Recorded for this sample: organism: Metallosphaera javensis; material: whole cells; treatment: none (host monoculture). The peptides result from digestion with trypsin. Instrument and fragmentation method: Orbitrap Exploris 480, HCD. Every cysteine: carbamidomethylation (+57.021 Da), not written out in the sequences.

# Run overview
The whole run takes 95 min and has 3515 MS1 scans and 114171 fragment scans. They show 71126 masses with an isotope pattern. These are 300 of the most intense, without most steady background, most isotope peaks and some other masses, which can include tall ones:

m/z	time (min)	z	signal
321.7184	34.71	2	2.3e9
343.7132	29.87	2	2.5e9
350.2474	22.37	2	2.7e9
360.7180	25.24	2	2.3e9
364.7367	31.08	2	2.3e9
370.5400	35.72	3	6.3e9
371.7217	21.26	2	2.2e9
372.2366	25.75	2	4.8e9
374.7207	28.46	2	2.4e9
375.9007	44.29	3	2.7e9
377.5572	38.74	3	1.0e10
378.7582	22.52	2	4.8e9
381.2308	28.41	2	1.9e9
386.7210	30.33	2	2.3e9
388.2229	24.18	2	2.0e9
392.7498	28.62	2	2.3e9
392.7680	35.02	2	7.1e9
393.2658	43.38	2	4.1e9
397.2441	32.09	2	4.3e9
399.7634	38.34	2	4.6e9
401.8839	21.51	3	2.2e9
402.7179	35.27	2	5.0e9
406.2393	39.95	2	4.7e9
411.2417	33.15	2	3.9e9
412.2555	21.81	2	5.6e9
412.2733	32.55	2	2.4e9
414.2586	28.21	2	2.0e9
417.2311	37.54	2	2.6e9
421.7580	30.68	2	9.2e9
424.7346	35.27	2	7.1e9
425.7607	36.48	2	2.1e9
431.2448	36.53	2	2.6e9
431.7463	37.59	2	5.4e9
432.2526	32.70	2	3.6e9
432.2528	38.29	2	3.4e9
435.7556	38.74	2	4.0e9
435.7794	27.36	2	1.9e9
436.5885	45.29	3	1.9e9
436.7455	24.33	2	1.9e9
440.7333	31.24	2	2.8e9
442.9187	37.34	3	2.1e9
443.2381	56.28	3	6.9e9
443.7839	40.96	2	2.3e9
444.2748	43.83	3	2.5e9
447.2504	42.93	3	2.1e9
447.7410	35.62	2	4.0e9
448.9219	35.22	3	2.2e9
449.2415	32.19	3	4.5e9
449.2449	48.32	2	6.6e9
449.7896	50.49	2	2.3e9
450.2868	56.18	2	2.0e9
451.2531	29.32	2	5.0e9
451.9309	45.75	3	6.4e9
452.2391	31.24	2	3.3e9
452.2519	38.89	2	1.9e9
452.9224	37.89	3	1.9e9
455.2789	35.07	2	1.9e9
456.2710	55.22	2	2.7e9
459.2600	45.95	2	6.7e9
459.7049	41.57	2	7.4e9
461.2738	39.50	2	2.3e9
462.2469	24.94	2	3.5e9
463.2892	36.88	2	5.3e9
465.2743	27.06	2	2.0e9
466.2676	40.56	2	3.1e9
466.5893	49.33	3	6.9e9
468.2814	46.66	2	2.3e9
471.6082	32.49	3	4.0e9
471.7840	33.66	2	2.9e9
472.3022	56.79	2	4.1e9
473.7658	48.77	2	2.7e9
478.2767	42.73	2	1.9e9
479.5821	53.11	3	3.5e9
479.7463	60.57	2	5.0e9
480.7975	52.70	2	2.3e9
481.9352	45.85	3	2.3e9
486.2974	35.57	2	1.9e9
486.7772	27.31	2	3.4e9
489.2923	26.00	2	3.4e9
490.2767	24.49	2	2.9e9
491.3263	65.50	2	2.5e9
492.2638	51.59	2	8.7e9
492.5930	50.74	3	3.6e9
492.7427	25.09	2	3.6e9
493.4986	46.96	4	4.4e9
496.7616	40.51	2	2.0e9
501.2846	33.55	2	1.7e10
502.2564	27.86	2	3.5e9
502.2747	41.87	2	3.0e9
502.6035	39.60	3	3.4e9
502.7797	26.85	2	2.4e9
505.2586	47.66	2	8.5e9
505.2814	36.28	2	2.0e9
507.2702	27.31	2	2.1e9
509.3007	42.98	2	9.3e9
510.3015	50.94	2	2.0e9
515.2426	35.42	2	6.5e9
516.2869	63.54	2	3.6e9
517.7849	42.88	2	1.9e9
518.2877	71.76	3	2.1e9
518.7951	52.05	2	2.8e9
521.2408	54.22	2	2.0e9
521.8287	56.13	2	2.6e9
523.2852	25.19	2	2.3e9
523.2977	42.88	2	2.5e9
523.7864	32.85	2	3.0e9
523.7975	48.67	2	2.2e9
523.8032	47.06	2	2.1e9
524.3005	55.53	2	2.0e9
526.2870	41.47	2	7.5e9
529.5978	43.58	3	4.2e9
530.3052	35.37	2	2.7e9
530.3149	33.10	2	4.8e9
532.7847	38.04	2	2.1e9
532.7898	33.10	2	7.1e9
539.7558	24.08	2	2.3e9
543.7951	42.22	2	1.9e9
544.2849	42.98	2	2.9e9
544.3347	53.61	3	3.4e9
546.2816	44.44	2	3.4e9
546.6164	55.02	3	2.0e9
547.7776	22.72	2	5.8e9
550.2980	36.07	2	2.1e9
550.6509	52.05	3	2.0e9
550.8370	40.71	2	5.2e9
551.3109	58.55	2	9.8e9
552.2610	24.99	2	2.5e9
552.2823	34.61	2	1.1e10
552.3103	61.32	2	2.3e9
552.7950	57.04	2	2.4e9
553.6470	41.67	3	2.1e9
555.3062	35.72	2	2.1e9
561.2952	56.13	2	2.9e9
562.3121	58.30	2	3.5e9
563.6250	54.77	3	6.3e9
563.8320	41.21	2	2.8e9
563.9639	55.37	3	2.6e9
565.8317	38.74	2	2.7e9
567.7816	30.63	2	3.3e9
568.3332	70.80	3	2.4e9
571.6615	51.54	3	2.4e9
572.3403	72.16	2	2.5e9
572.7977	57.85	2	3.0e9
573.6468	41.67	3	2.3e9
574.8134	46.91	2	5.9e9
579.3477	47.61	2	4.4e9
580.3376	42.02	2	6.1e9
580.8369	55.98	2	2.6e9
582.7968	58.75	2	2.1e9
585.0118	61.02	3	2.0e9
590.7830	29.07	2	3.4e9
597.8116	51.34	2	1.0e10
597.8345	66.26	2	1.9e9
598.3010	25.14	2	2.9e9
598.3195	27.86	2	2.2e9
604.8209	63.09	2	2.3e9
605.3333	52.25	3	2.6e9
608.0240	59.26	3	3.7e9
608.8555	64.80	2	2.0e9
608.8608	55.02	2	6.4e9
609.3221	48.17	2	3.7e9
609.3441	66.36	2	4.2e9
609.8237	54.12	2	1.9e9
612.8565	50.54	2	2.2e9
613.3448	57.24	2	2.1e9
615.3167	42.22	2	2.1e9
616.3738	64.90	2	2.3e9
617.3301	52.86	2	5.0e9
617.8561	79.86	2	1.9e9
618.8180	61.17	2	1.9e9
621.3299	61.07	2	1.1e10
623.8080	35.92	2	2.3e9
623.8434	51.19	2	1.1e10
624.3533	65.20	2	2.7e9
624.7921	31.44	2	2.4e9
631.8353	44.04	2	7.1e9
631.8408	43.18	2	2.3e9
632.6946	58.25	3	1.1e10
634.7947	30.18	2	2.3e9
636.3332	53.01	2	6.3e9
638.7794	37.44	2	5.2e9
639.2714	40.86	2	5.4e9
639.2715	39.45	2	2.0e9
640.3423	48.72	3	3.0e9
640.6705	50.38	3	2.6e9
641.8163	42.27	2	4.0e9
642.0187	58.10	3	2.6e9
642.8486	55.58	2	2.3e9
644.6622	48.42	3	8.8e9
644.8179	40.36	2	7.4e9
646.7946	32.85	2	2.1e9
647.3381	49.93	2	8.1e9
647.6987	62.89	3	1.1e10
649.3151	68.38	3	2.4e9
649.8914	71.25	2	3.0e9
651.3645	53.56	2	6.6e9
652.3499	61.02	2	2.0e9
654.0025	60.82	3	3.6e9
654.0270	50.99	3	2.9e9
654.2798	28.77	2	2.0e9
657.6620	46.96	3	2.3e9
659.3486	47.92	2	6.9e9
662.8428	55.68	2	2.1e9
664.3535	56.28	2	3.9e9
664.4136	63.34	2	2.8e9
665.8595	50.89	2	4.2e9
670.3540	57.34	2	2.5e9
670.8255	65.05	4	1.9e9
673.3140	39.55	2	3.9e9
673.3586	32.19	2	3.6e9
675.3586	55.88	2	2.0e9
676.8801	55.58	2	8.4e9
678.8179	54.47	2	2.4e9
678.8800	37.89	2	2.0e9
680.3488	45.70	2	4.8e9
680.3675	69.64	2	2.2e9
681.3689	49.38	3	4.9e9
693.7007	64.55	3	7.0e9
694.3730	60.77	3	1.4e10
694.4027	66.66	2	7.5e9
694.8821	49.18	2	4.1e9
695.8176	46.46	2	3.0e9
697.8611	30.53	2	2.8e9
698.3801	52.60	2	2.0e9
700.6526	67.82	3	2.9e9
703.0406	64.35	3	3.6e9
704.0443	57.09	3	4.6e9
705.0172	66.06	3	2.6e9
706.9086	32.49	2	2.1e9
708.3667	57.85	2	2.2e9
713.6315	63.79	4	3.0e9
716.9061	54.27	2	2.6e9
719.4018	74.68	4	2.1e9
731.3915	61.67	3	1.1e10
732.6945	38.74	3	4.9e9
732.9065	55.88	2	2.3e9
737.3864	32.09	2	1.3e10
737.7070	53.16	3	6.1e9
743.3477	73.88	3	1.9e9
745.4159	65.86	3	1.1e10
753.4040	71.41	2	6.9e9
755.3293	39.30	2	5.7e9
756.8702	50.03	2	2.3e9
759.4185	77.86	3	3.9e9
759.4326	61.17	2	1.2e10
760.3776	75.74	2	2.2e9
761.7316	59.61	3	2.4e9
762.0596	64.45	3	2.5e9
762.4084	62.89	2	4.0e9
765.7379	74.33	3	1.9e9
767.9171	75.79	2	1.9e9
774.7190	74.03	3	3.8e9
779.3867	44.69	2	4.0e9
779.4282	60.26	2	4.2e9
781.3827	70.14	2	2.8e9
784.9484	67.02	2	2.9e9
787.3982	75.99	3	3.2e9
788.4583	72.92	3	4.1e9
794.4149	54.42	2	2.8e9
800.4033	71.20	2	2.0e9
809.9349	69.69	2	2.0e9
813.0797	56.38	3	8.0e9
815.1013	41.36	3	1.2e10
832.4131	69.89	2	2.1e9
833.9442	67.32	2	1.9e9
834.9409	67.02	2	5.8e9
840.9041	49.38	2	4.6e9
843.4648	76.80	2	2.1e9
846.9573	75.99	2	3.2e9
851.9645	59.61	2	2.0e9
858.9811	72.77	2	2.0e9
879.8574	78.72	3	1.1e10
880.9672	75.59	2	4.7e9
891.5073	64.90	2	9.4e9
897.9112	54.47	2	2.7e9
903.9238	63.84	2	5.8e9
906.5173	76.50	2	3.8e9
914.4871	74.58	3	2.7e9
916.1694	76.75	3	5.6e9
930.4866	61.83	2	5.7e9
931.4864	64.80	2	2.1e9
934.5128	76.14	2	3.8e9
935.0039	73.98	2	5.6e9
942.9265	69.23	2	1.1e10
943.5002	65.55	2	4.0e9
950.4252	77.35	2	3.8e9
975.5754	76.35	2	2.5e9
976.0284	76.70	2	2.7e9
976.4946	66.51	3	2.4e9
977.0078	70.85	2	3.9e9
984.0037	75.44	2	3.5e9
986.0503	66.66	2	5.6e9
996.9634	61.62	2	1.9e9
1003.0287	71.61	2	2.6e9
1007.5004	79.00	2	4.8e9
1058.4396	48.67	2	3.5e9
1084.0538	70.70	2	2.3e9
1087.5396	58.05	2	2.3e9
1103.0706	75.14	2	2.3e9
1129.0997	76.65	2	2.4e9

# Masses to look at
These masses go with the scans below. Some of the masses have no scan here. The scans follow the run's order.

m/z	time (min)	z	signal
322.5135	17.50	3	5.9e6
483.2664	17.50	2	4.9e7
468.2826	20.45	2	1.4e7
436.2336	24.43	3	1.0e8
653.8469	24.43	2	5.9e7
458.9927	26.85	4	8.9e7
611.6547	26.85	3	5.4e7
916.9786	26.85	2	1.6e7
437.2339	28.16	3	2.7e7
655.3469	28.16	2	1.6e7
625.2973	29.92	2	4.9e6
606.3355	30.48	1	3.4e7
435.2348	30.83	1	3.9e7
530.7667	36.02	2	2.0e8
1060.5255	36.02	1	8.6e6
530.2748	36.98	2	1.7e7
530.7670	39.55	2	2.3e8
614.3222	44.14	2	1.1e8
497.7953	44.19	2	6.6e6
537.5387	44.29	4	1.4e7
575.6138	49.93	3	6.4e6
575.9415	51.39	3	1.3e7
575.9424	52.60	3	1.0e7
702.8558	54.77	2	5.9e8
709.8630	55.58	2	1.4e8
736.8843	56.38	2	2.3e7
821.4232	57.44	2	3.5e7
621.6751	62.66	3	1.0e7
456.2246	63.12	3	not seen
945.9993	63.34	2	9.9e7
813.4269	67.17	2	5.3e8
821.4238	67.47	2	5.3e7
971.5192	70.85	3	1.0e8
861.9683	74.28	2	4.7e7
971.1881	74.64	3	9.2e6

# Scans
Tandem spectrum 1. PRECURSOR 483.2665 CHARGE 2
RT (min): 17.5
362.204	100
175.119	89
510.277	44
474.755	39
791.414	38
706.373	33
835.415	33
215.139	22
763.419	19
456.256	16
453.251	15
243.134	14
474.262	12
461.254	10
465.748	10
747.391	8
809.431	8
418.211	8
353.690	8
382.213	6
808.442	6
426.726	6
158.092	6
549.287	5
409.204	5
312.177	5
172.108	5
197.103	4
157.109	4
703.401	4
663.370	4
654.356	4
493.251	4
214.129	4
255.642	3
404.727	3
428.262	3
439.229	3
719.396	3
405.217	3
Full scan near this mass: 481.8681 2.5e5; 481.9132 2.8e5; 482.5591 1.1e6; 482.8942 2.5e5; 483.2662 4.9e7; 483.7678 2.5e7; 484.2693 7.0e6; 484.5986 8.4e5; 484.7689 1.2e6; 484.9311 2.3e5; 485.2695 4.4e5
Proposed sequence: IEGRPTHR
Confidence: firm, 98%
Peak assignments:
y(1)-H2O 157.109
y(1)-NH3 158.092
y(1) 175.119
int GR 214.129
a(2) 215.139
b(2) 243.134
y(4)^2+ 255.642
y(2) 312.177
y(6)-NH3^2+ 353.690
y(6)^2+ 362.204
y(7)-NH3^2+ 418.211
y(7)^2+ 426.726
a(4) 428.262
b(4)-NH3 439.229
b(4) 456.256
p-H2O^2+ 474.262
p-NH3^2+ 474.755
y(4)-NH3 493.251
y(4) 510.277
b(6) 654.356
y(6)-NH3 706.373
a(7) 763.419
b(7) 791.414
y(7)-NH3 835.415

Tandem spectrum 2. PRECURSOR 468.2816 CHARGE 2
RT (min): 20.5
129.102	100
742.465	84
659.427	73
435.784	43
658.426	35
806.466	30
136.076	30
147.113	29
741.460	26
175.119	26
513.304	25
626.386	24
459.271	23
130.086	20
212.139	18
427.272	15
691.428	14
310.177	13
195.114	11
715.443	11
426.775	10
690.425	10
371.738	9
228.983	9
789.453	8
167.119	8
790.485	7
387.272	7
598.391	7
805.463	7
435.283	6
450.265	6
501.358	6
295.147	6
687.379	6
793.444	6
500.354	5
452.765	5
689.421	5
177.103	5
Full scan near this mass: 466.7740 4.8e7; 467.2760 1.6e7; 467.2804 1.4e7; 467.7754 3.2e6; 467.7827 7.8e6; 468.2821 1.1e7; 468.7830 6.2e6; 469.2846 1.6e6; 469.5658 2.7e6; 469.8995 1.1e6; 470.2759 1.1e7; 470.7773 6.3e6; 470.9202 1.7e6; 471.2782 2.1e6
Proposed sequence: K(+14.02)AVAEIYK
Confidence: fair, 80%
Other possibilities: KAVAE(+14.02)IYK (speculative, 5%)
Localization is not certain.
Peak assignments (first sequence):
y(1)-H2O 129.102
y(1)-NH3 130.086
imm. Y 136.076
y(1) 147.113
y(2) 310.177
b(5) 513.304
a(6) 598.391
b(6) 626.386
b(7) 789.453
y(7) 793.444

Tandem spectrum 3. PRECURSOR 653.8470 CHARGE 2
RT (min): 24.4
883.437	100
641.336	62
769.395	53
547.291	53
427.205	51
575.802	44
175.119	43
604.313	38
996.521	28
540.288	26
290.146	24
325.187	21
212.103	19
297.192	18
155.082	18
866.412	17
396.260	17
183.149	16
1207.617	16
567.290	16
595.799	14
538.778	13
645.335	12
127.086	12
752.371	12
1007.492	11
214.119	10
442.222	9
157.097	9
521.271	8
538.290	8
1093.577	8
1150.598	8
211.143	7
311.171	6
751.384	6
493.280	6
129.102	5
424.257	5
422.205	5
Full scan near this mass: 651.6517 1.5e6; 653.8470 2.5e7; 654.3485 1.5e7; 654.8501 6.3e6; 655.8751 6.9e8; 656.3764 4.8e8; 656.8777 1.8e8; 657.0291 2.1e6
Proposed sequence: VGGPLNQTIHDR
Confidence: firm, 99%
Peak assignments:
int GP-CO 127.086
a(2) 129.102
int GP 155.082
b(2) 157.097
y(1) 175.119
int PL-CO 183.149
int PL 211.143
int GGP 212.103
b(3) 214.119
y(2) 290.146
b(4) 311.171
int PLN 325.187
a(5) 396.260
b(5) 424.257
y(3) 427.205
y(7)^2+ 442.222
b(6)-NH3 521.271
y(9)-NH3^2+ 538.778
y(4) 540.288
y(9)^2+ 547.291
y(10)-NH3^2+ 567.290
y(10)^2+ 575.802
y(11)-NH3^2+ 595.799
y(11)^2+ 604.313
y(5) 641.336
p-NH3^2+ 645.335
y(6)-H2O 751.384
y(6)-NH3 752.371
y(6) 769.395
y(7)-NH3 866.412
y(7) 883.437
y(8) 996.521
y(9) 1093.577
y(10) 1150.598
y(11) 1207.617

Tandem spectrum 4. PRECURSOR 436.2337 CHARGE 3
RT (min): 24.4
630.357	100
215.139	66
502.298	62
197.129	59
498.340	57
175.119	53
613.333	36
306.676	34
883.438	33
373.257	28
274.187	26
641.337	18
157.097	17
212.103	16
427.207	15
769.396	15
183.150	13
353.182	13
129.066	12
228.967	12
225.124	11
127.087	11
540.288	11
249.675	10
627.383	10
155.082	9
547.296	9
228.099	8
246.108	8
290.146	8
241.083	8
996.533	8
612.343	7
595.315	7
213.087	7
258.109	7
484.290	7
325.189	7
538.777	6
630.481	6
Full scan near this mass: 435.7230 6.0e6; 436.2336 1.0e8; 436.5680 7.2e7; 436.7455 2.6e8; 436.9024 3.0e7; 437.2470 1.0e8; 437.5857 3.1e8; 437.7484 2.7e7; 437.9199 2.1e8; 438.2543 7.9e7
The same neutral mass as scan 3, in a different charge state and at about the same time. The peaks in common include that scan's y(1), y(2), y(3), y(4), y(5), y(6), y(7) and y(9)^2+.
Proposed sequence: VGGPLNQTIHDR
Confidence: firm, 99%
Peak assignments:
b(2) 157.097
y(1) 175.119
int GGP 212.103
y(2) 290.146
int PLN 325.189
y(3) 427.207
y(9)-NH3^2+ 538.777
y(4) 540.288
y(9)^2+ 547.296
y(5) 641.337
y(6) 769.396
y(7) 883.438

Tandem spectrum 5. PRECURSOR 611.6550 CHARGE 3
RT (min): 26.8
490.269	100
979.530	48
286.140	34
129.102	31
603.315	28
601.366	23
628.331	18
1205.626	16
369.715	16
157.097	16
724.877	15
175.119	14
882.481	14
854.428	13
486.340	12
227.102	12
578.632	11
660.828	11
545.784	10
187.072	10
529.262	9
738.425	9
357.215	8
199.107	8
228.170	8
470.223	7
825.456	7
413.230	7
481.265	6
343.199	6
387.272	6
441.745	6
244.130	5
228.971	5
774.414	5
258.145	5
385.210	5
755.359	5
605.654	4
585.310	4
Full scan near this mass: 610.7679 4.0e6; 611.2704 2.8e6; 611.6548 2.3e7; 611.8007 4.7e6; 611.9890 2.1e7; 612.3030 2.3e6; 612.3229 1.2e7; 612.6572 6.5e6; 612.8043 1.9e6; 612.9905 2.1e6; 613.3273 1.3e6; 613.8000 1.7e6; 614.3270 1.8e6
Proposed sequence: VGEVKDPEPGSHDVVIR
Confidence: firm, 99%
Peak assignments:
a(2) 129.102
b(2) 157.097
y(1) 175.119
int GE 187.072
int PE-CO 199.107
int PE 227.102
int VK 228.170
int KD 244.130
a(3) 258.145
b(3) 286.140
int VKD 343.199
a(4) 357.215
y(6)^2+ 369.715
b(4) 385.210
y(3) 387.272
y(7)^2+ 413.230
y(8)^2+ 441.745
int KDPE 470.223
y(9)-H2O^2+ 481.265
y(4) 486.340
y(9)^2+ 490.269
y(10)-H2O^2+ 545.784
y(16)^3+ 578.632
y(5) 601.366
y(11)^2+ 603.315
p-H2O^3+ 605.654
b(6) 628.331
y(12)^2+ 660.828
y(13)^2+ 724.877
y(6) 738.425
y(14)^2+ 774.414
y(7) 825.456
b(8) 854.428
y(8) 882.481
y(9) 979.530
y(11) 1205.626

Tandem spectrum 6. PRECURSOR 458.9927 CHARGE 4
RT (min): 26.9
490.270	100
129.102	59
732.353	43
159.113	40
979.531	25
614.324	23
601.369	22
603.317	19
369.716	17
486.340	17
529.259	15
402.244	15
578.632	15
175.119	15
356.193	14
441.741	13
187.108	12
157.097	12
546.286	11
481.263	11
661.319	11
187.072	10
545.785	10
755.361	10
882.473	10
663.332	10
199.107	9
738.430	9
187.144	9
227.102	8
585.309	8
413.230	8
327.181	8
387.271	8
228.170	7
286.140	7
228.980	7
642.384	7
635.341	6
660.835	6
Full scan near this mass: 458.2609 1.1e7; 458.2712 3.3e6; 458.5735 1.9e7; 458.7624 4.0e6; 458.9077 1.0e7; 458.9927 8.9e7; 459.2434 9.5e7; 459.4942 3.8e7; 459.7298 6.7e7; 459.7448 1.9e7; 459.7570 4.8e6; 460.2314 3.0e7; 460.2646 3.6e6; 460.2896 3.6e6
Same neutral mass as scan 5, in a different charge state and at about the same time. Recurring here: that scan's y(7)^2+, y(8), y(8)^2+, y(9), y(9)^2+, y(11)^2+, y(12)^2+ and y(16)^3+.
Proposed sequence: VGEVKDPEPGSHDVVIR
Confidence: firm, 99%
Peak assignments:
a(2) 129.102
b(2) 157.097
y(1) 175.119
int GE 187.072
int PE-CO 199.107
int PE 227.102
int VK 228.170
b(3) 286.140
y(9)^3+ 327.181
y(6)^2+ 369.716
y(3) 387.271
y(7)^2+ 413.230
y(8)^2+ 441.741
y(9)-H2O^2+ 481.263
y(4) 486.340
y(9)^2+ 490.270
y(10)-H2O^2+ 545.785
y(10)-H2O^2+ iso1 546.286
y(16)^3+ 578.632
y(5) 601.369
y(11)^2+ 603.317
y(12)^2+ 660.835
y(6) 738.430
y(8) 882.473
y(9) 979.531

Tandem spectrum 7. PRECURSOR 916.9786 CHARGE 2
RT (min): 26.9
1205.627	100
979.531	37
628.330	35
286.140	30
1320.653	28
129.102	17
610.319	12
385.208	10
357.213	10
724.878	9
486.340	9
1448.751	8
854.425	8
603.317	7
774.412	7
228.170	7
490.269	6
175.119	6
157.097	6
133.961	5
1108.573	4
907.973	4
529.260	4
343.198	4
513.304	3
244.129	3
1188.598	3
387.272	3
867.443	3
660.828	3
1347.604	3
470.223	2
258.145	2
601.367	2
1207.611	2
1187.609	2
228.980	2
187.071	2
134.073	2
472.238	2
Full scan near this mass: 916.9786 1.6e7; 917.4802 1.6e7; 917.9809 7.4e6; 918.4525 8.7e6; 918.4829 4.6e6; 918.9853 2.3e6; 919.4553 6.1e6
Same neutral mass as scan 5, in a different charge state and at about the same time. Shared peaks include that scan's y(5), y(9), y(9)^2+, y(11), y(11)^2+, y(12)^2+, y(13)^2+ and y(14)^2+.
Proposed sequence: VGEVKDPEPGSHDVVIR
Confidence: firm, 99%
Peak assignments:
a(2) 129.102
b(2) 157.097
y(1) 175.119
int GE 187.071
int VK 228.170
int KD 244.129
a(3) 258.145
b(3) 286.140
int VKD 343.198
a(4) 357.213
b(4) 385.208
y(3) 387.272
int KDPE 470.223
int EVKD 472.238
y(4) 486.340
y(9)^2+ 490.269
b(5) 513.304
y(5) 601.367
y(11)^2+ 603.317
b(6)-H2O 610.319
b(6) 628.330
y(12)^2+ 660.828
y(13)^2+ 724.878
y(14)^2+ 774.412
b(8) 854.425
y(16)^2+ 867.443
p-H2O^2+ 907.973
y(9) 979.531
y(10) 1108.573
y(11)-H2O 1187.609
y(11)-NH3 1188.598
y(11) 1205.627
y(12) 1320.653
y(13) 1448.751

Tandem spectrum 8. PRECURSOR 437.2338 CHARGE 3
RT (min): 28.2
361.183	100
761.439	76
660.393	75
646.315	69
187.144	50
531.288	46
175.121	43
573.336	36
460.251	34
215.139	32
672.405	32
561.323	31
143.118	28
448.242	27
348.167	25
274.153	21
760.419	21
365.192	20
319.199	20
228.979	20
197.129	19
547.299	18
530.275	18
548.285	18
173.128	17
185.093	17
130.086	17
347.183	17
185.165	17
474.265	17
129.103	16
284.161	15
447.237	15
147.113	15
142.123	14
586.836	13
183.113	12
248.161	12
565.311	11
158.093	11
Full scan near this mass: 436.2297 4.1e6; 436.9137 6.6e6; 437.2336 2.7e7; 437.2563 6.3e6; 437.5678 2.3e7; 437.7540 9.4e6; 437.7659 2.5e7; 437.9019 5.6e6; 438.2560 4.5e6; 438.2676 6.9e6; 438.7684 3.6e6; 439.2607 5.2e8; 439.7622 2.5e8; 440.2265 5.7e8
Proposed sequence: QVHVTVN(+0.98)GIGER
Confidence: firm, 99%
Peak assignments:
y(1)-NH3 158.093
y(1) 175.121
b(5)-H2O^2+ 274.153
b(3)-H2O 347.183
b(3)-NH3 348.167
y(3) 361.183
b(3) 365.192
b(4)-NH3 447.237
y(4) 474.265
y(5) 531.288
b(5)-H2O 547.299
b(5)-NH3 548.285
b(5) 565.311
y(6) 646.315

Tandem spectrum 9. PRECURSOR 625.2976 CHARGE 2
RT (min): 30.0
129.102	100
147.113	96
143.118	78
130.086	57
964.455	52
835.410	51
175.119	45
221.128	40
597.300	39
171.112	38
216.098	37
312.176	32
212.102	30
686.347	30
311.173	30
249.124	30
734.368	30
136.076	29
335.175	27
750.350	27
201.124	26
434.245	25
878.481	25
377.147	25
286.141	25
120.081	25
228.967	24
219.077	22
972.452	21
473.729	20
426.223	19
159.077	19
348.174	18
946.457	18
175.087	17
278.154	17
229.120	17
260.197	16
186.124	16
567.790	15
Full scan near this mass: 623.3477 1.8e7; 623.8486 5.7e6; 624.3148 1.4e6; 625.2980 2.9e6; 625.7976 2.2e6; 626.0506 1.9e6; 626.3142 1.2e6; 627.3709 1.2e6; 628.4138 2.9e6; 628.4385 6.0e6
Proposed sequence: DGIETHYVGMK
Confidence: firm, 99%
Peak assignments:
y(1)-H2O 129.102
y(1)-NH3 130.086
imm. Y 136.076
y(1) 147.113
y(2) 278.154
b(3) 286.141
y(3) 335.175
y(4) 434.245
y(8)-H2O^2+ 473.729
y(10)^2+ 567.790
y(5) 597.300
y(6) 734.368
y(7) 835.410
y(8)-H2O 946.457
y(8) 964.455
b(9) 972.452

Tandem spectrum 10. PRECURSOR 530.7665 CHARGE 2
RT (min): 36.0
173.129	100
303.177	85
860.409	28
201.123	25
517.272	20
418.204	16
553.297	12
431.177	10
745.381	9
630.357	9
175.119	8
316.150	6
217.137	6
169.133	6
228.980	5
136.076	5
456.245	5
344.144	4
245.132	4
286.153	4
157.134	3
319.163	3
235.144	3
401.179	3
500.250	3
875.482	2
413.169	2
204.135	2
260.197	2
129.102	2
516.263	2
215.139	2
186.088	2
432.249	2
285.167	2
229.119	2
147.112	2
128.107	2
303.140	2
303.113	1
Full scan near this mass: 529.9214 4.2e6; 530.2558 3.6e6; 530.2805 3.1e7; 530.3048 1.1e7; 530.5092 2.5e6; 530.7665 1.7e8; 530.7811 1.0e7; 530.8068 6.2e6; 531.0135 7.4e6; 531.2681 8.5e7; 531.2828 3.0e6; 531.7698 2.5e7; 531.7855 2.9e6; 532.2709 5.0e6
Proposed sequence: SLDDIVN(+0.98)QR
Confidence: firm, 99%
Peak assignments:
a(2) 173.129
y(1) 175.119
b(2) 201.123
int LD 229.119
y(2)-H2O 285.167
y(2)-NH3 286.153
y(2) 303.177
b(3) 316.150
int LDD 344.144
y(3)-NH3 401.179
b(4)-H2O 413.169
y(3) 418.204
b(4) 431.177
int IVN(+0.98)Q 456.245
y(4)-NH3 500.250
y(4) 517.272
y(5) 630.357
y(6) 745.381
y(7) 860.409

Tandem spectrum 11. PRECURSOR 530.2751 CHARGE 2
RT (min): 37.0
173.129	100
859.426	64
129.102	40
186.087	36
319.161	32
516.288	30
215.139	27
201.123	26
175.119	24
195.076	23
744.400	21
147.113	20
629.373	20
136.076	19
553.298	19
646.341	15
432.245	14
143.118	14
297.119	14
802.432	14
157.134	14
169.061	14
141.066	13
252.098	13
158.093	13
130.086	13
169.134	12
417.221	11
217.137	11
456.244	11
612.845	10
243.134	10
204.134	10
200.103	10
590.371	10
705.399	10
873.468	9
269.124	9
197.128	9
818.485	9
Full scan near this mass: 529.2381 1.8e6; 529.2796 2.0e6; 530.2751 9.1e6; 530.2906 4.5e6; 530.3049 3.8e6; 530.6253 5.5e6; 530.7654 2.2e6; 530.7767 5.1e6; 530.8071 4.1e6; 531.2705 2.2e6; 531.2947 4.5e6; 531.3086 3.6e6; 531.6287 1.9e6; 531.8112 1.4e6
Compared with scan 10, the neutral mass is about 0.98 Da lighter. Shared peaks include that scan's b(2) and y(1). Moved by the same mass: that scan's y(3) to 417.221, y(4) to 516.288, y(5) to 629.373, y(6) to 744.400, y(7) to 859.426.
Proposed sequence: SLDDIVNQR
Confidence: firm, 99%
Peak assignments:
y(1)-NH3 158.093
a(2) 173.129
y(1) 175.119
b(2) 201.123
y(3) 417.221
y(4) 516.288
y(5) 629.373
y(6) 744.400
y(7) 859.426

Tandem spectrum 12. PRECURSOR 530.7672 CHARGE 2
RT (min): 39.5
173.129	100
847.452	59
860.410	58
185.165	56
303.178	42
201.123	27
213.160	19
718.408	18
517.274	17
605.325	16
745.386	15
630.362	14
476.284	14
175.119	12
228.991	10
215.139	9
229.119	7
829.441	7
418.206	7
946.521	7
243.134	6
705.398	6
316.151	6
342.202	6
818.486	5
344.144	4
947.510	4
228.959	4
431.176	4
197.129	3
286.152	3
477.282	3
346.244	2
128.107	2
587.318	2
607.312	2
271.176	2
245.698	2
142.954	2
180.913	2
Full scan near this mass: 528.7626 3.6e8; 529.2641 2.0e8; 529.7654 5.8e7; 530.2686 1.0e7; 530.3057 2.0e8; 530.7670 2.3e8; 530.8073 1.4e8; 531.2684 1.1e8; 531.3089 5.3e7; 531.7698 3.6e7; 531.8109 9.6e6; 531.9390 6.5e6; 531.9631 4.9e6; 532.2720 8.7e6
The same precursor as scan 10, but 4 min later. Shared peaks include scan 10's b(4), y(1), y(2), y(3), y(4), y(5), y(6) and y(7).
Proposed sequence: SLDDIVN(+0.98)QR
Confidence: firm, 99%
Peak assignments:
a(2) 173.129
y(1) 175.119
int IV-CO 185.165
b(2) 201.123
int IV 213.160
int LD 229.119
y(2)-NH3 286.152
y(2) 303.178
b(3) 316.151
int LDD 344.144
y(3) 418.206
b(4) 431.176
y(4) 517.274
y(5) 630.362
y(6) 745.386
y(7) 860.410

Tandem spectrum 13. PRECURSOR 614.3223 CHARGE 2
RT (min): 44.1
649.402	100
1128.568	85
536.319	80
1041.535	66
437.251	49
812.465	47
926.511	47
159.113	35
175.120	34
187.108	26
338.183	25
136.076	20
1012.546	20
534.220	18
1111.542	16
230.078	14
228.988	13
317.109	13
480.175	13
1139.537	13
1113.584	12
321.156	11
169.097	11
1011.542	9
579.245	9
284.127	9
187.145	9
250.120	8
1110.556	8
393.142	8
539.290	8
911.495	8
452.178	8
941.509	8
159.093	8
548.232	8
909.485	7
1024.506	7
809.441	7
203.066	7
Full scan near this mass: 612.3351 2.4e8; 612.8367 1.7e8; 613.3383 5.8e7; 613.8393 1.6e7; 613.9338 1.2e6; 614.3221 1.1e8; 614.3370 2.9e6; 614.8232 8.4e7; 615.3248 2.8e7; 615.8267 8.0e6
Proposed sequence: VSDNYLVVYR
Confidence: firm, 99%
Peak assignments:
imm. Y 136.076
a(2) 159.113
b(2)-H2O 169.097
y(1) 175.120
b(2) 187.108
int SD 203.066
int DN 230.078
b(3)-H2O 284.127
int SDN 317.109
y(2)-NH3 321.156
y(2) 338.183
int DNY 393.142
y(3) 437.251
int SDNY 480.175
y(4) 536.319
b(5) 579.245
y(5) 649.402
y(6) 812.465
y(7)-NH3 909.485
y(7) 926.511
y(8)-NH3 1024.506
y(8) 1041.535
y(9)-H2O 1110.556
y(9)-NH3 1111.542
y(9) 1128.568

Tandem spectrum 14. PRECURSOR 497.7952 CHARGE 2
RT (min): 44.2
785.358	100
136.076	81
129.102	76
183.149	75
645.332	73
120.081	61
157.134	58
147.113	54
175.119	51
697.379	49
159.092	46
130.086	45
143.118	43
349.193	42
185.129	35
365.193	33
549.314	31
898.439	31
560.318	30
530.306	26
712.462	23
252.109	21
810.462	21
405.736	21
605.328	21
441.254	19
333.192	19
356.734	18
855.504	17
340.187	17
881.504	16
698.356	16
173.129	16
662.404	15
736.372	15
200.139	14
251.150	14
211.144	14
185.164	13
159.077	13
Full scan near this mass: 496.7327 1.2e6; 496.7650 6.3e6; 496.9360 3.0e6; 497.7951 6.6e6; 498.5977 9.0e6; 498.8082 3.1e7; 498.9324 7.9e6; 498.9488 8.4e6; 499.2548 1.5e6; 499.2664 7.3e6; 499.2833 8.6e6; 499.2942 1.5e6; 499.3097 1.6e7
Proposed sequence: LAIHNLWK
Confidence: firm, 99%
Peak assignments:
y(1)-H2O 129.102
y(1)-NH3 130.086
y(1) 147.113
a(2) 157.134
imm. W 159.092
b(2) 185.129
y(2) 333.192
y(5)^2+ 349.193
int IHN 365.193
y(6)^2+ 405.736
y(7)^2+ 441.254
b(5) 549.314
y(4) 560.318
b(6) 662.404
y(5) 697.379
y(6) 810.462
y(7) 881.504

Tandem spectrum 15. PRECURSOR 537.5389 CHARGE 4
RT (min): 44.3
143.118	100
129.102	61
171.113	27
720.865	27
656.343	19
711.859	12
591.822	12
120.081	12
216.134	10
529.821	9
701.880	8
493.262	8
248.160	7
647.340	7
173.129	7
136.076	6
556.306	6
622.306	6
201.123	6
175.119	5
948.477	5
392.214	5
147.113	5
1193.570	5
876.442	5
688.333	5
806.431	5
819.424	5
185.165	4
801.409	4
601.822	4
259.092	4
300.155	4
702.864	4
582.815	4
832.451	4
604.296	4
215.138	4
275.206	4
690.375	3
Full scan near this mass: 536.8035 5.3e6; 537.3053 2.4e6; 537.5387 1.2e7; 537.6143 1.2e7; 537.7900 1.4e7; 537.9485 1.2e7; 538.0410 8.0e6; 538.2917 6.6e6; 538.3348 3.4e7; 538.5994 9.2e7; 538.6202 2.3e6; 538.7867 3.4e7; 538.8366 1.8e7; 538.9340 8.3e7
Proposed sequence: LGADQFITVEIQKQEGDKK
Confidence: good, 90%
Peak assignments:
imm. F 120.081
y(1)-H2O 129.102
a(2) 143.118
y(1) 147.113
b(2) 171.113
y(2) 275.206
y(10)^2+ 601.822
y(12)^2+ 701.880
y(7) 832.451

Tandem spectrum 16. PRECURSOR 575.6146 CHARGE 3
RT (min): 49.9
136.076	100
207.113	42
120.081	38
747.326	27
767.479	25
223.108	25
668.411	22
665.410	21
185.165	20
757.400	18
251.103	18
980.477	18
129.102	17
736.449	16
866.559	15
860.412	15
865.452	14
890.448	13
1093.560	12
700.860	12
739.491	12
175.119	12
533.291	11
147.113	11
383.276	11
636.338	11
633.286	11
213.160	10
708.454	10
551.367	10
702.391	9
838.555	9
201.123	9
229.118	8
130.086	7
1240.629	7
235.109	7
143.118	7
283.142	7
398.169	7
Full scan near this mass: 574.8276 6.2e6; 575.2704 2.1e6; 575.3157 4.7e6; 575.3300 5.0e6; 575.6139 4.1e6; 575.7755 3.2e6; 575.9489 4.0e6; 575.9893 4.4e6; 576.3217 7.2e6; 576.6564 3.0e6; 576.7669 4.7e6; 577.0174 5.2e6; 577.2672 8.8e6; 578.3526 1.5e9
Proposed sequence: AYSYFLDYNGLRDK
Confidence: firm, 99%
Peak assignments:
imm. F 120.081
y(1)-H2O 129.102
y(1)-NH3 130.086
imm. Y 136.076
y(1) 147.113
a(2) 207.113
b(2) 235.109
int SYF 398.169
y(6) 702.391
y(7) 865.452
y(8) 980.477
y(9) 1093.560
y(10) 1240.629

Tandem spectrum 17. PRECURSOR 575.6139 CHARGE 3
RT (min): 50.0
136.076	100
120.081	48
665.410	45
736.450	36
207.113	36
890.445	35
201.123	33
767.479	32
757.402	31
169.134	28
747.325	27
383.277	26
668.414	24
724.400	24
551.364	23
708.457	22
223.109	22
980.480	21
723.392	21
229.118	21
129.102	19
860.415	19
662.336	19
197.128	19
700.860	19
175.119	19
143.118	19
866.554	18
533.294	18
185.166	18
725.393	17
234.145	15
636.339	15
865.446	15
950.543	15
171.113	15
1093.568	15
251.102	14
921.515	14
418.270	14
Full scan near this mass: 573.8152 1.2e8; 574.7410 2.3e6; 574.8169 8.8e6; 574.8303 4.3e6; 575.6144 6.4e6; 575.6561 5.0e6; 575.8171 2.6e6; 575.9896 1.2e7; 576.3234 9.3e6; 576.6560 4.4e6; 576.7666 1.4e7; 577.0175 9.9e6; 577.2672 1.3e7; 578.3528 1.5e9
Same precursor as scan 16 and at about the same time. The peaks in common include that scan's y(7), y(8) and y(9).
Proposed sequence: AYSYFLDYNGLRDK
Confidence: tentative, 60%
Peak assignments:
imm. F 120.081
y(1)-H2O 129.102
imm. Y 136.076
a(2) 207.113
y(7) 865.446
y(8) 980.480
y(9) 1093.568

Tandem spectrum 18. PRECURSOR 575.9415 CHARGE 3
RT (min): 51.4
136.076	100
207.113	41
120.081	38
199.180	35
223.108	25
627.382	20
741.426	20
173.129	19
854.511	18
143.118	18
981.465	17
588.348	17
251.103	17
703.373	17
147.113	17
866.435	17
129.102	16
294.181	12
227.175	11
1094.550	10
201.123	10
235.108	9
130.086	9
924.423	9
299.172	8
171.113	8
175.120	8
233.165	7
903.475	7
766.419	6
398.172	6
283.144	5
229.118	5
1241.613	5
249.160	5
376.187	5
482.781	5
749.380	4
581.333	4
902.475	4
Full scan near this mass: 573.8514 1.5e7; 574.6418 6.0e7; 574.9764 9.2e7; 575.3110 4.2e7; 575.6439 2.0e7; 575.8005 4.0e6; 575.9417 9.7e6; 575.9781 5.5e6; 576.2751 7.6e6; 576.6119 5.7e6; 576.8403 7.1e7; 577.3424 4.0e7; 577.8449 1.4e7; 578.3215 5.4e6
Compared with scan 16, the neutral mass is about 0.98 Da heavier. The peaks in common include that scan's b(2) and y(1). Shifted by that mass: that scan's y(6) to 703.373, y(7) to 866.435, y(8) to 981.465, y(9) to 1094.550, y(10) to 1241.613.
Proposed sequence: AYSYFLDYN(+0.98)GLRDK
Confidence: firm, 99%
Peak assignments:
imm. F 120.081
y(1)-H2O 129.102
y(1)-NH3 130.086
imm. Y 136.076
int GL-CO 143.118
y(1) 147.113
int GL 171.113
int LD-CO 201.123
a(2) 207.113
int YS-CO 223.108
int LD 229.118
b(2) 235.108
int YS 251.103
int FLD 376.187
int SYF 398.172
y(5) 588.348
y(6) 703.373
y(7) 866.435
y(8) 981.465
y(9) 1094.550
y(10) 1241.613

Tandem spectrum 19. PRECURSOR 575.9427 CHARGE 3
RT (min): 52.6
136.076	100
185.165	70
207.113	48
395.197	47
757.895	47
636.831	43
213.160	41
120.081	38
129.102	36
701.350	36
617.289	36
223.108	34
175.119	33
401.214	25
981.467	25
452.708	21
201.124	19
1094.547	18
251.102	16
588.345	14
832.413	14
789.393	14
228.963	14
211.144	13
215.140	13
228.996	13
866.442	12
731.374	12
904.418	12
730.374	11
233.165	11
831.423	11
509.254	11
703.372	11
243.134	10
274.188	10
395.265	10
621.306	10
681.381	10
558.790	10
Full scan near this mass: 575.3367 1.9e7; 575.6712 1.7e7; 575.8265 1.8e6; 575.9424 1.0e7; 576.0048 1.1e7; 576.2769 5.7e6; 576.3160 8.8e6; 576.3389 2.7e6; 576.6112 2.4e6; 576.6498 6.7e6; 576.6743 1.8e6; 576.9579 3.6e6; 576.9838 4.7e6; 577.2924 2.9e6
The same precursor as scan 18. Shared peaks include that scan's y(5), y(6), y(7), y(8) and y(9).
Proposed sequence: AYSYFLDYN(+0.98)GLRDK
Confidence: good, 90%
Peak assignments:
imm. F 120.081
y(1)-H2O 129.102
imm. Y 136.076
a(2) 207.113
y(3)-NH3 401.214
y(5) 588.345
y(10)^2+ 621.306
y(6) 703.372
y(7) 866.442
y(8) 981.467
y(9) 1094.547

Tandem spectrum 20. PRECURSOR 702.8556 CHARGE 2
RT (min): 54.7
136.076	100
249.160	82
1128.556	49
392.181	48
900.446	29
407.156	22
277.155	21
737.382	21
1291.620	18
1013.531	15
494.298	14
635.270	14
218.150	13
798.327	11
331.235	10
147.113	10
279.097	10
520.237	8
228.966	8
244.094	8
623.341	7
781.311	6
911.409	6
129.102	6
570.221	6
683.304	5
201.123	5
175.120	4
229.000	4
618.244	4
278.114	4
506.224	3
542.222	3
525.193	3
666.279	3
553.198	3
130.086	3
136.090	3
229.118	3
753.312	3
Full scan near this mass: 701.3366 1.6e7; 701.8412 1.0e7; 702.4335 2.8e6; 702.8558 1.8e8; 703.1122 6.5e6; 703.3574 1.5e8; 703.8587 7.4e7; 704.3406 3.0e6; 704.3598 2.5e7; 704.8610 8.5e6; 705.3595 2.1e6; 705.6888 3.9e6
Proposed sequence: IYDLYNEYIAK
Confidence: firm, 99%
Peak assignments:
y(1)-H2O 129.102
y(1)-NH3 130.086
imm. Y 136.076
y(1) 147.113
y(2)-NH3 201.123
y(2) 218.150
int DL 229.118
int NE 244.094
a(2) 249.160
b(2) 277.155
int YN 278.114
int YD 279.097
y(3) 331.235
b(3) 392.181
int YNE 407.156
y(4) 494.298
int DLYN 506.224
int LYNE 520.237
int YNEY 570.221
y(5) 623.341
y(6) 737.382
y(7) 900.446
b(7) 911.409
y(8) 1013.531
y(9) 1128.556
y(10) 1291.620

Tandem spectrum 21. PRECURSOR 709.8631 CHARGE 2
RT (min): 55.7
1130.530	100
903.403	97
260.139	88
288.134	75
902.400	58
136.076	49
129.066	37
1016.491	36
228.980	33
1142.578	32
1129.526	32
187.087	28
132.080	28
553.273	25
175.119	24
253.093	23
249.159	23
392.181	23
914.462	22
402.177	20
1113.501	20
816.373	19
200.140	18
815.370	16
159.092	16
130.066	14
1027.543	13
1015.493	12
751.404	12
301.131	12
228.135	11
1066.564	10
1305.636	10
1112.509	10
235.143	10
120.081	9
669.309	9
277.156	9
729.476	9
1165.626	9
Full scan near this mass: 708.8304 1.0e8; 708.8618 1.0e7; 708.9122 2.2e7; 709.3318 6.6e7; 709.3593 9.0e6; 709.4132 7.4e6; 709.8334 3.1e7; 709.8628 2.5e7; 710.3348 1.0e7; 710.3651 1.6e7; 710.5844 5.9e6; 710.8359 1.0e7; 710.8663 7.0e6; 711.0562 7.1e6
Against scan 20, the neutral mass is about 14.02 Da heavier. Shared peaks include scan 20's b(2) and b(3). Moved by the same mass: scan 20's y(6) to 751.404, y(7) to 914.462, y(8) to 1027.543, y(9) to 1142.578, y(10) to 1305.636.
Proposed sequence: IYDLYNE(+14.02)YIAK
Confidence: fair, 65%
Peak assignments:
imm. Y 136.076
y(2)-H2O 200.140
a(2) 249.159
b(2) 277.156
b(3) 392.181
y(6) 751.404
y(7) 914.462
y(8) 1027.543
y(9) 1142.578
y(10) 1305.636

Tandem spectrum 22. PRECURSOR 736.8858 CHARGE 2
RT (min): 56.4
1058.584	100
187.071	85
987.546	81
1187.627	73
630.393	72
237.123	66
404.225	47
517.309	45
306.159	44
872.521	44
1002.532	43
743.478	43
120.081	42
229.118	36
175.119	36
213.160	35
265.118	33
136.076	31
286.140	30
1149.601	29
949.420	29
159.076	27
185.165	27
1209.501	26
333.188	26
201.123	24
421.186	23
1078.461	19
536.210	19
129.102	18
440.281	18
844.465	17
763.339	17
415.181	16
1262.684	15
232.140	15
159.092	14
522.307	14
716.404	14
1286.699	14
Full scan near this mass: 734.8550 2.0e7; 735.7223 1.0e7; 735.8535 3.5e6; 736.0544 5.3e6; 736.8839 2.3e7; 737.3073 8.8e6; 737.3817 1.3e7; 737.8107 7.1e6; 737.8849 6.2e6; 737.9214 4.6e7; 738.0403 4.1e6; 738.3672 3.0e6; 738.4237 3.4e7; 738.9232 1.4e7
Proposed sequence: GEVEADEILLATGR
Confidence: firm, 99%
Peak assignments:
a(2) 159.076
y(1) 175.119
b(2) 187.071
int EV-CO 201.123
int EV 229.118
y(2) 232.140
b(3) 286.140
y(3) 333.188
y(4) 404.225
b(4) 415.181
y(5) 517.309
y(6) 630.393
y(7) 743.478
y(8) 872.521
y(9) 987.546
y(10) 1058.584
y(11) 1187.627
y(12) 1286.699
Probably co-isolated: TYMEWNIDDMR (2+, m/z 737.31): b(2) 265.118, y(2) 306.159, y(3) 421.186, y(4) 536.210, y(6) 763.339, y(7) 949.420, y(8) 1078.461, y(9) 1209.501

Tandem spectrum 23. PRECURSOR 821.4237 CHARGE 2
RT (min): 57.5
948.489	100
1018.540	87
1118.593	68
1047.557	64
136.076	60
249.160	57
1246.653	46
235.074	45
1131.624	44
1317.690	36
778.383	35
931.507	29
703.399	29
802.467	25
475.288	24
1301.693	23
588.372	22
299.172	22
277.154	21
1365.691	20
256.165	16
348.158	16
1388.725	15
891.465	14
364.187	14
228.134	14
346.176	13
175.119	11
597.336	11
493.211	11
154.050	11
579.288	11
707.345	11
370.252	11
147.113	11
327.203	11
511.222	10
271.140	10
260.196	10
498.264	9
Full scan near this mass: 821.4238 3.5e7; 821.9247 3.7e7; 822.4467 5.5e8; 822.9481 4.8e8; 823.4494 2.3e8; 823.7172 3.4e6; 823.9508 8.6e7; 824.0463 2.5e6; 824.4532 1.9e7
Proposed sequence: LYSM(+15.99)LSEVDLSQIK
Confidence: firm, 99%
Peak assignments:
imm. Y 136.076
y(1) 147.113
int SM(+15.99) 235.074
a(2) 249.160
y(2) 260.196
b(2) 277.154
b(3)-H2O 346.176
int SM(+15.99)L 348.158
b(3) 364.187
y(4) 475.288
b(4)-H2O 493.211
b(4) 511.222
y(5) 588.372
y(6) 703.399
y(7) 802.467
y(8) 931.507
y(9) 1018.540
y(10) 1131.624
y(12)-CH4SO 1301.693
y(12) 1365.691

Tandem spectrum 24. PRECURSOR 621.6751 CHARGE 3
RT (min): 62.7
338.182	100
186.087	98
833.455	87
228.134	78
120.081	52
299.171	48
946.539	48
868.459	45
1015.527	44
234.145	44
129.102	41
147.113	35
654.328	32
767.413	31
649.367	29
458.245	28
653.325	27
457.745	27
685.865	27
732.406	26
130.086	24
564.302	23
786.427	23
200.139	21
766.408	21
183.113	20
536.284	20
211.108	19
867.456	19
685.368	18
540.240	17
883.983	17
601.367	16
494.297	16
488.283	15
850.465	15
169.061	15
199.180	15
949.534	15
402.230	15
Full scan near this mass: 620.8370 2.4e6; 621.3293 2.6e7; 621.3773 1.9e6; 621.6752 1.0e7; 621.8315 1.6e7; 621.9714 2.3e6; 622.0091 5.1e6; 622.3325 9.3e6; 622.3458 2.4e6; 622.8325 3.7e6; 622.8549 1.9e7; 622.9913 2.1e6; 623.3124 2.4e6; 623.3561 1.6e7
Proposed sequence: PPGNGIIHQVNLEFLSK
Confidence: firm, 99%
Peak assignments:
imm. F 120.081
y(1)-H2O 129.102
y(1)-NH3 130.086
y(1) 147.113
y(2) 234.145
b(9)^2+ 457.745
b(9)^2+ iso1 458.245
y(4) 494.297
b(6) 536.284
b(11)^2+ 564.302
b(7) 649.367
b(13)^2+ 685.368
b(13)^2+ iso1 685.865
b(8) 786.427
y(7) 850.465
y(8) 949.534

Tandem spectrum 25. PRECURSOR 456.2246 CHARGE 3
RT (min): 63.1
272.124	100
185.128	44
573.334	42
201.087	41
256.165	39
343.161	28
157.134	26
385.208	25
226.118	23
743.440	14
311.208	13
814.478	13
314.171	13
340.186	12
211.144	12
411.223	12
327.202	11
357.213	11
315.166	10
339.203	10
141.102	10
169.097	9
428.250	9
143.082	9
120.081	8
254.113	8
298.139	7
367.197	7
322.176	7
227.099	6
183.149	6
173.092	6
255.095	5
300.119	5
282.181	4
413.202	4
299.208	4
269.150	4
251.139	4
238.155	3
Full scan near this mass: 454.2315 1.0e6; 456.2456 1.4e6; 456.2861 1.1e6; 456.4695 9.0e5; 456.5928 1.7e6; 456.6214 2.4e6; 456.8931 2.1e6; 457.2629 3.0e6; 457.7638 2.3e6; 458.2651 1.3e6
Proposed sequence: NPFIHFFDMAK
Confidence: tentative, 55%
Peak assignments:
imm. F 120.081

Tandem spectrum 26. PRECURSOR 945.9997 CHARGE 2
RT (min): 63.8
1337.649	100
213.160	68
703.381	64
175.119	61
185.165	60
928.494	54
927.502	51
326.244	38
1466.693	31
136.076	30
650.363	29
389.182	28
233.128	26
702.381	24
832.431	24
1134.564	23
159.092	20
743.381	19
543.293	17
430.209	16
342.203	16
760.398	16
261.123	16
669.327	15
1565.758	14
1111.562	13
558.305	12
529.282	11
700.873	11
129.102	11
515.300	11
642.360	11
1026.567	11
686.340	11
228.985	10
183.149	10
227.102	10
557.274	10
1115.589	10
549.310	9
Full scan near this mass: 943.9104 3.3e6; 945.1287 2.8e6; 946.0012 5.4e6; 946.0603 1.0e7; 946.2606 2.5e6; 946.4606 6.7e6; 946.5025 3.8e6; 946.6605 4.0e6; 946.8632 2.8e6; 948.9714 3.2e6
Proposed sequence: VILVEPEGEYNVGFVAR
Confidence: good, 90%
Peak assignments:
imm. Y 136.076
y(1) 175.119
a(2) 185.165
b(2) 213.160
int EP 227.102
b(3) 326.244
int LVE 342.203
y(5) 549.310
y(12)^2+ 669.327
y(10) 1111.562
y(12) 1337.649
y(13) 1466.693
y(14) 1565.758

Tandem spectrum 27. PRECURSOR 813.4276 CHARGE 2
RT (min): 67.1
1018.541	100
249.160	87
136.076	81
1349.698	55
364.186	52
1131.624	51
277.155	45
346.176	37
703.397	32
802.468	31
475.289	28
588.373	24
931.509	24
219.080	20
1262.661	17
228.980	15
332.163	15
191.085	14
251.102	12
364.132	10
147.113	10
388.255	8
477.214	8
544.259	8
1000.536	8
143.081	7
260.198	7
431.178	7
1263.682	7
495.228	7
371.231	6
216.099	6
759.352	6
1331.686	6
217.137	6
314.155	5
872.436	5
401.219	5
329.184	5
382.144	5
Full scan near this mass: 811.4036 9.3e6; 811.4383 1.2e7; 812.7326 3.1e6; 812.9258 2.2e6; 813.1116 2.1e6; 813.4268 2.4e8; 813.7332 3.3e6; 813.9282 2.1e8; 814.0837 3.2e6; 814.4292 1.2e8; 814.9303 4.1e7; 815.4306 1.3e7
Compared with scan 23, this peptide measures about 15.99 Da lighter. Shared peaks include scan 23's y(2), y(4), y(5), y(6), y(7), y(8), y(9) and y(10). Moved by the same mass: scan 23's b(4) to 495.228, y(12) to 1349.698.
Proposed sequence: LYSMLSEVDLSQIK
Confidence: firm, 99%
Peak assignments:
imm. Y 136.076
y(1) 147.113
int SM-CO 191.085
int SQ 216.099
int SM 219.080
a(2) 249.160
int YS 251.102
y(2) 260.198
b(2) 277.155
int SML-H2O 314.155
int LSQ 329.184
int SML 332.163
b(3)-H2O 346.176
int YSM-H2O 364.132
b(3) 364.186
y(3)-NH3 371.231
int YSM 382.144
y(3) 388.255
int SEVD 431.178
y(4) 475.289
b(4)-H2O 477.214
b(4) 495.228
y(5) 588.373
y(6) 703.397
y(7) 802.468
y(8) 931.509
y(9)-H2O 1000.536
y(9) 1018.541
y(10) 1131.624
y(11) 1262.661
y(12)-H2O 1331.686
y(12) 1349.698

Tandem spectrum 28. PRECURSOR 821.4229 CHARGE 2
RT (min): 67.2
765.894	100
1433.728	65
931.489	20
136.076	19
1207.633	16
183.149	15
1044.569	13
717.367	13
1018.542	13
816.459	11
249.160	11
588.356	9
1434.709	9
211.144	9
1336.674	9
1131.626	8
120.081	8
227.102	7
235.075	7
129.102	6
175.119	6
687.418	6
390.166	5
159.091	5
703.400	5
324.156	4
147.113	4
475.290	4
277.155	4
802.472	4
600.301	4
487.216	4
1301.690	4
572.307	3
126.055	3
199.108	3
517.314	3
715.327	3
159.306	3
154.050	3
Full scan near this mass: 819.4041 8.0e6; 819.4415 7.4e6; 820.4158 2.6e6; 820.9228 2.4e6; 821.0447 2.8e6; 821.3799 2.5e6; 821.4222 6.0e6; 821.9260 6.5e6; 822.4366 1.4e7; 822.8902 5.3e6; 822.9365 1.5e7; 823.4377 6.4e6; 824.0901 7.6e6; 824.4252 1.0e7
The same precursor as scan 23, but 10 min later. Shared peaks include scan 23's b(2), y(1), y(4), y(6), y(7), y(9) and y(10).
Proposed sequence: LYSM(+15.99)LSEVDLSQIK
Confidence: firm, 99%
Peak assignments:
y(1)-H2O 129.102
imm. Y 136.076
y(1) 147.113
a(2) 249.160
b(2) 277.155
y(4) 475.290
y(6) 703.400
y(7) 802.472
y(9) 1018.542
y(10) 1131.626
y(12)-CH4SO 1301.690

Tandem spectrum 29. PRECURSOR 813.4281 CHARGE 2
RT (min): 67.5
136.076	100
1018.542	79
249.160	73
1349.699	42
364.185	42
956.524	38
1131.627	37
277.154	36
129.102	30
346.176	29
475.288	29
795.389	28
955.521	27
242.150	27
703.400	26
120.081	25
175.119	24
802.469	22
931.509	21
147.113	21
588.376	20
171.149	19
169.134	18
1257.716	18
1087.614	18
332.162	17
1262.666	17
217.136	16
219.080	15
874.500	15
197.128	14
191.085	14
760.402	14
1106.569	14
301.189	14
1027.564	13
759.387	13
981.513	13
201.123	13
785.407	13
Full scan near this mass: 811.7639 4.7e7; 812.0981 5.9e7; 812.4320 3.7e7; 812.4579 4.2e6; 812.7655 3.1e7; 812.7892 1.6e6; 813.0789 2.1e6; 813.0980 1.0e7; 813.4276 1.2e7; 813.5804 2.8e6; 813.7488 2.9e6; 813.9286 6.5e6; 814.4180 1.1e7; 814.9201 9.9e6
The same precursor as scan 27 and at about the same time. Recurring here: that scan's y(5), y(6), y(7), y(8), y(9), y(10), y(11) and y(12).
Proposed sequence: LYSMLSEVDLSQIK
Confidence: firm, 99%
Peak assignments:
y(1)-H2O 129.102
imm. Y 136.076
y(1) 147.113
int SM-CO 191.085
int LS 201.123
int SM 219.080
int QI 242.150
a(2) 249.160
b(2) 277.154
int SML 332.162
b(3)-H2O 346.176
b(3) 364.185
y(4) 475.288
y(5) 588.376
y(6) 703.400
y(7) 802.469
y(8) 931.509
y(9) 1018.542
y(10) 1131.627
y(11) 1262.666
y(12) 1349.699

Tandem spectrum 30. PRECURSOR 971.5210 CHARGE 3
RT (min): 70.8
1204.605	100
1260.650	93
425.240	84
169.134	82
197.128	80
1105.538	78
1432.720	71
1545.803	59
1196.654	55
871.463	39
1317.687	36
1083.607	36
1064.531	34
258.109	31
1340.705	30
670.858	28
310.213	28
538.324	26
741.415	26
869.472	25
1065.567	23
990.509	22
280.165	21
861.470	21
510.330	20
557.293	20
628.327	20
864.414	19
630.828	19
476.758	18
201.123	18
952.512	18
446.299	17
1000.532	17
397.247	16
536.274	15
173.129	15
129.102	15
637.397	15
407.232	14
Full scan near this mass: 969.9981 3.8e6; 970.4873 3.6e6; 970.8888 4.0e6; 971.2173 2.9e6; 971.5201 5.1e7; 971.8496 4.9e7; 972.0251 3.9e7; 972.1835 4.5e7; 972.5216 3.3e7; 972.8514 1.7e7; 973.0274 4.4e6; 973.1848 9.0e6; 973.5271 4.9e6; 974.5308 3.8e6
Proposed sequence: KAEEVALQTIQEIAQPISINDVELMK via the M+2 peak
Confidence: fair, 80%
Other possibilities: KAEEVALQTIQEIAQPISIN(+0.98)DVELMK via the M+1 peak (speculative, 5%)
Either deamidation, or the instrument picked a heavier isotope.
Peak assignments (first sequence):
y(1)-H2O 129.102
b(9)-H2O^2+ 476.758
b(5) 557.293
b(6) 628.327
b(12)^2+ 670.858
b(7) 741.415
b(8) 869.472
b(9)-H2O 952.512
b(10) 1083.607
b(23)^2+ 1260.650
b(12) 1340.705

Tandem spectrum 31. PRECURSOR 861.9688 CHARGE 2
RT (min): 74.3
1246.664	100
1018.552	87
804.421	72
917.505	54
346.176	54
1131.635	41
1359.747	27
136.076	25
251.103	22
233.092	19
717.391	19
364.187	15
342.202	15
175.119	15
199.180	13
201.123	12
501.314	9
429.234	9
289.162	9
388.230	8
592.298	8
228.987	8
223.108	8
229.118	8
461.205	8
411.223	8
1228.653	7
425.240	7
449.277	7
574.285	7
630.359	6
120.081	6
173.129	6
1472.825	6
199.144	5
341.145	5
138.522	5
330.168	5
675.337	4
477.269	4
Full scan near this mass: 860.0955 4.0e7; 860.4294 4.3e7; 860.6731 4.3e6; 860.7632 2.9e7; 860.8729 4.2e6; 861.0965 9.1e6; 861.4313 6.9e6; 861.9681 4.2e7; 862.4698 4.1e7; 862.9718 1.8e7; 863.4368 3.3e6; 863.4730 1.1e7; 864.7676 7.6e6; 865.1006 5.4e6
Proposed sequence: YSLIDLTISSEIVNR
Confidence: firm, 99%
Peak assignments:
imm. Y 136.076
int SL-CO 173.129
y(1) 175.119
int SL 201.123
a(2) 223.108
int ID 229.118
b(2)-H2O 233.092
b(2) 251.103
y(2) 289.162
int DLT 330.168
int LID 342.202
b(3)-H2O 346.176
b(3) 364.187
y(3) 388.230
int SLID 429.234
a(4) 449.277
b(4) 477.269
y(4) 501.314
b(5)-H2O 574.285
b(5) 592.298
y(5) 630.359
y(6) 717.391
y(7) 804.421
y(8) 917.505
y(9) 1018.552
y(10) 1131.635
y(11)-H2O 1228.653
y(11) 1246.664
y(12) 1359.747
y(13) 1472.825

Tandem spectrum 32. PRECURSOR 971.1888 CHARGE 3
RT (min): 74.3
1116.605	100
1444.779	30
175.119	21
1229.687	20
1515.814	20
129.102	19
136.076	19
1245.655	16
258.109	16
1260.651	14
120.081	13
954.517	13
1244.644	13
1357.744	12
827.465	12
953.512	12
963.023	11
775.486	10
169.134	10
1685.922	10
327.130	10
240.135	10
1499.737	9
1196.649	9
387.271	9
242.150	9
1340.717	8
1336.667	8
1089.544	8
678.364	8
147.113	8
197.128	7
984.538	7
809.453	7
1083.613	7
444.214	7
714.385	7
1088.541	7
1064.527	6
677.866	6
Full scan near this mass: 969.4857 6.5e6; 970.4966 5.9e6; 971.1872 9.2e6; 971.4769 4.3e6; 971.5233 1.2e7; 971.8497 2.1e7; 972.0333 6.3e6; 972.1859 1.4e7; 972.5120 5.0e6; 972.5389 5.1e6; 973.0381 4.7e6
Proposed sequence: KAEEVALQTIQEIAQPISINDVELMK via the M+1 peak
Confidence: tentative, 45%
Peak assignments:
y(1)-H2O 129.102
y(1) 147.113
b(9)-NH3 953.512
b(9)-NH3 iso1 954.517
b(10) 1083.613
b(23)^2+ 1260.651
b(12) 1340.717

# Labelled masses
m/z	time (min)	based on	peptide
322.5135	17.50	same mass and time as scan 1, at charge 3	IEGRPTHR
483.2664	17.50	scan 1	IEGRPTHR
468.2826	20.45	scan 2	K(+14.02)AVAEIYK (site uncertain)
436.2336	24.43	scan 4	VGGPLNQTIHDR
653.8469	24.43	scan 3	VGGPLNQTIHDR
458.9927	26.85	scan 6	VGEVKDPEPGSHDVVIR
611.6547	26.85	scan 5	VGEVKDPEPGSHDVVIR
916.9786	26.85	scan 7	VGEVKDPEPGSHDVVIR
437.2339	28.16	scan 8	QVHVTVN(+0.98)GIGER
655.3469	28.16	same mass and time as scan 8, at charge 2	QVHVTVN(+0.98)GIGER
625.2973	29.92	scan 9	DGIETHYVGMK
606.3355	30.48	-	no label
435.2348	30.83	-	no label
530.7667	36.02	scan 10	SLDDIVN(+0.98)QR
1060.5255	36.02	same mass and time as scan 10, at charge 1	SLDDIVN(+0.98)QR
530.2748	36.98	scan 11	SLDDIVNQR
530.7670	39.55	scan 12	SLDDIVN(+0.98)QR
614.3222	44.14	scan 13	VSDNYLVVYR
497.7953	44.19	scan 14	LAIHNLWK
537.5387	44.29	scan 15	LGADQFITVEIQKQEGDKK
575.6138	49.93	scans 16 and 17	AYSYFLDYNGLRDK
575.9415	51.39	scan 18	AYSYFLDYN(+0.98)GLRDK
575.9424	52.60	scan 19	AYSYFLDYN(+0.98)GLRDK
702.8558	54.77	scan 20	IYDLYNEYIAK
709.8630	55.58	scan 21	IYDLYNE(+14.02)YIAK (uncertain)
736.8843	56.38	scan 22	GEVEADEILLATGR
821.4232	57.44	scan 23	LYSM(+15.99)LSEVDLSQIK
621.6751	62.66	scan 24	PPGNGIIHQVNLEFLSK
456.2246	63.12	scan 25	NPFIHFFDMAK (uncertain)
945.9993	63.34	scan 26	VILVEPEGEYNVGFVAR
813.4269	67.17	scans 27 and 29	LYSMLSEVDLSQIK
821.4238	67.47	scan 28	LYSM(+15.99)LSEVDLSQIK
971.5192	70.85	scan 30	KAEEVALQTIQEIAQPISINDVELMK via the M+2 peak (uncertain)
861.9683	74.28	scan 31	YSLIDLTISSEIVNR
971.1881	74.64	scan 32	KAEEVALQTIQEIAQPISINDVELMK via the M+1 peak (only a guess)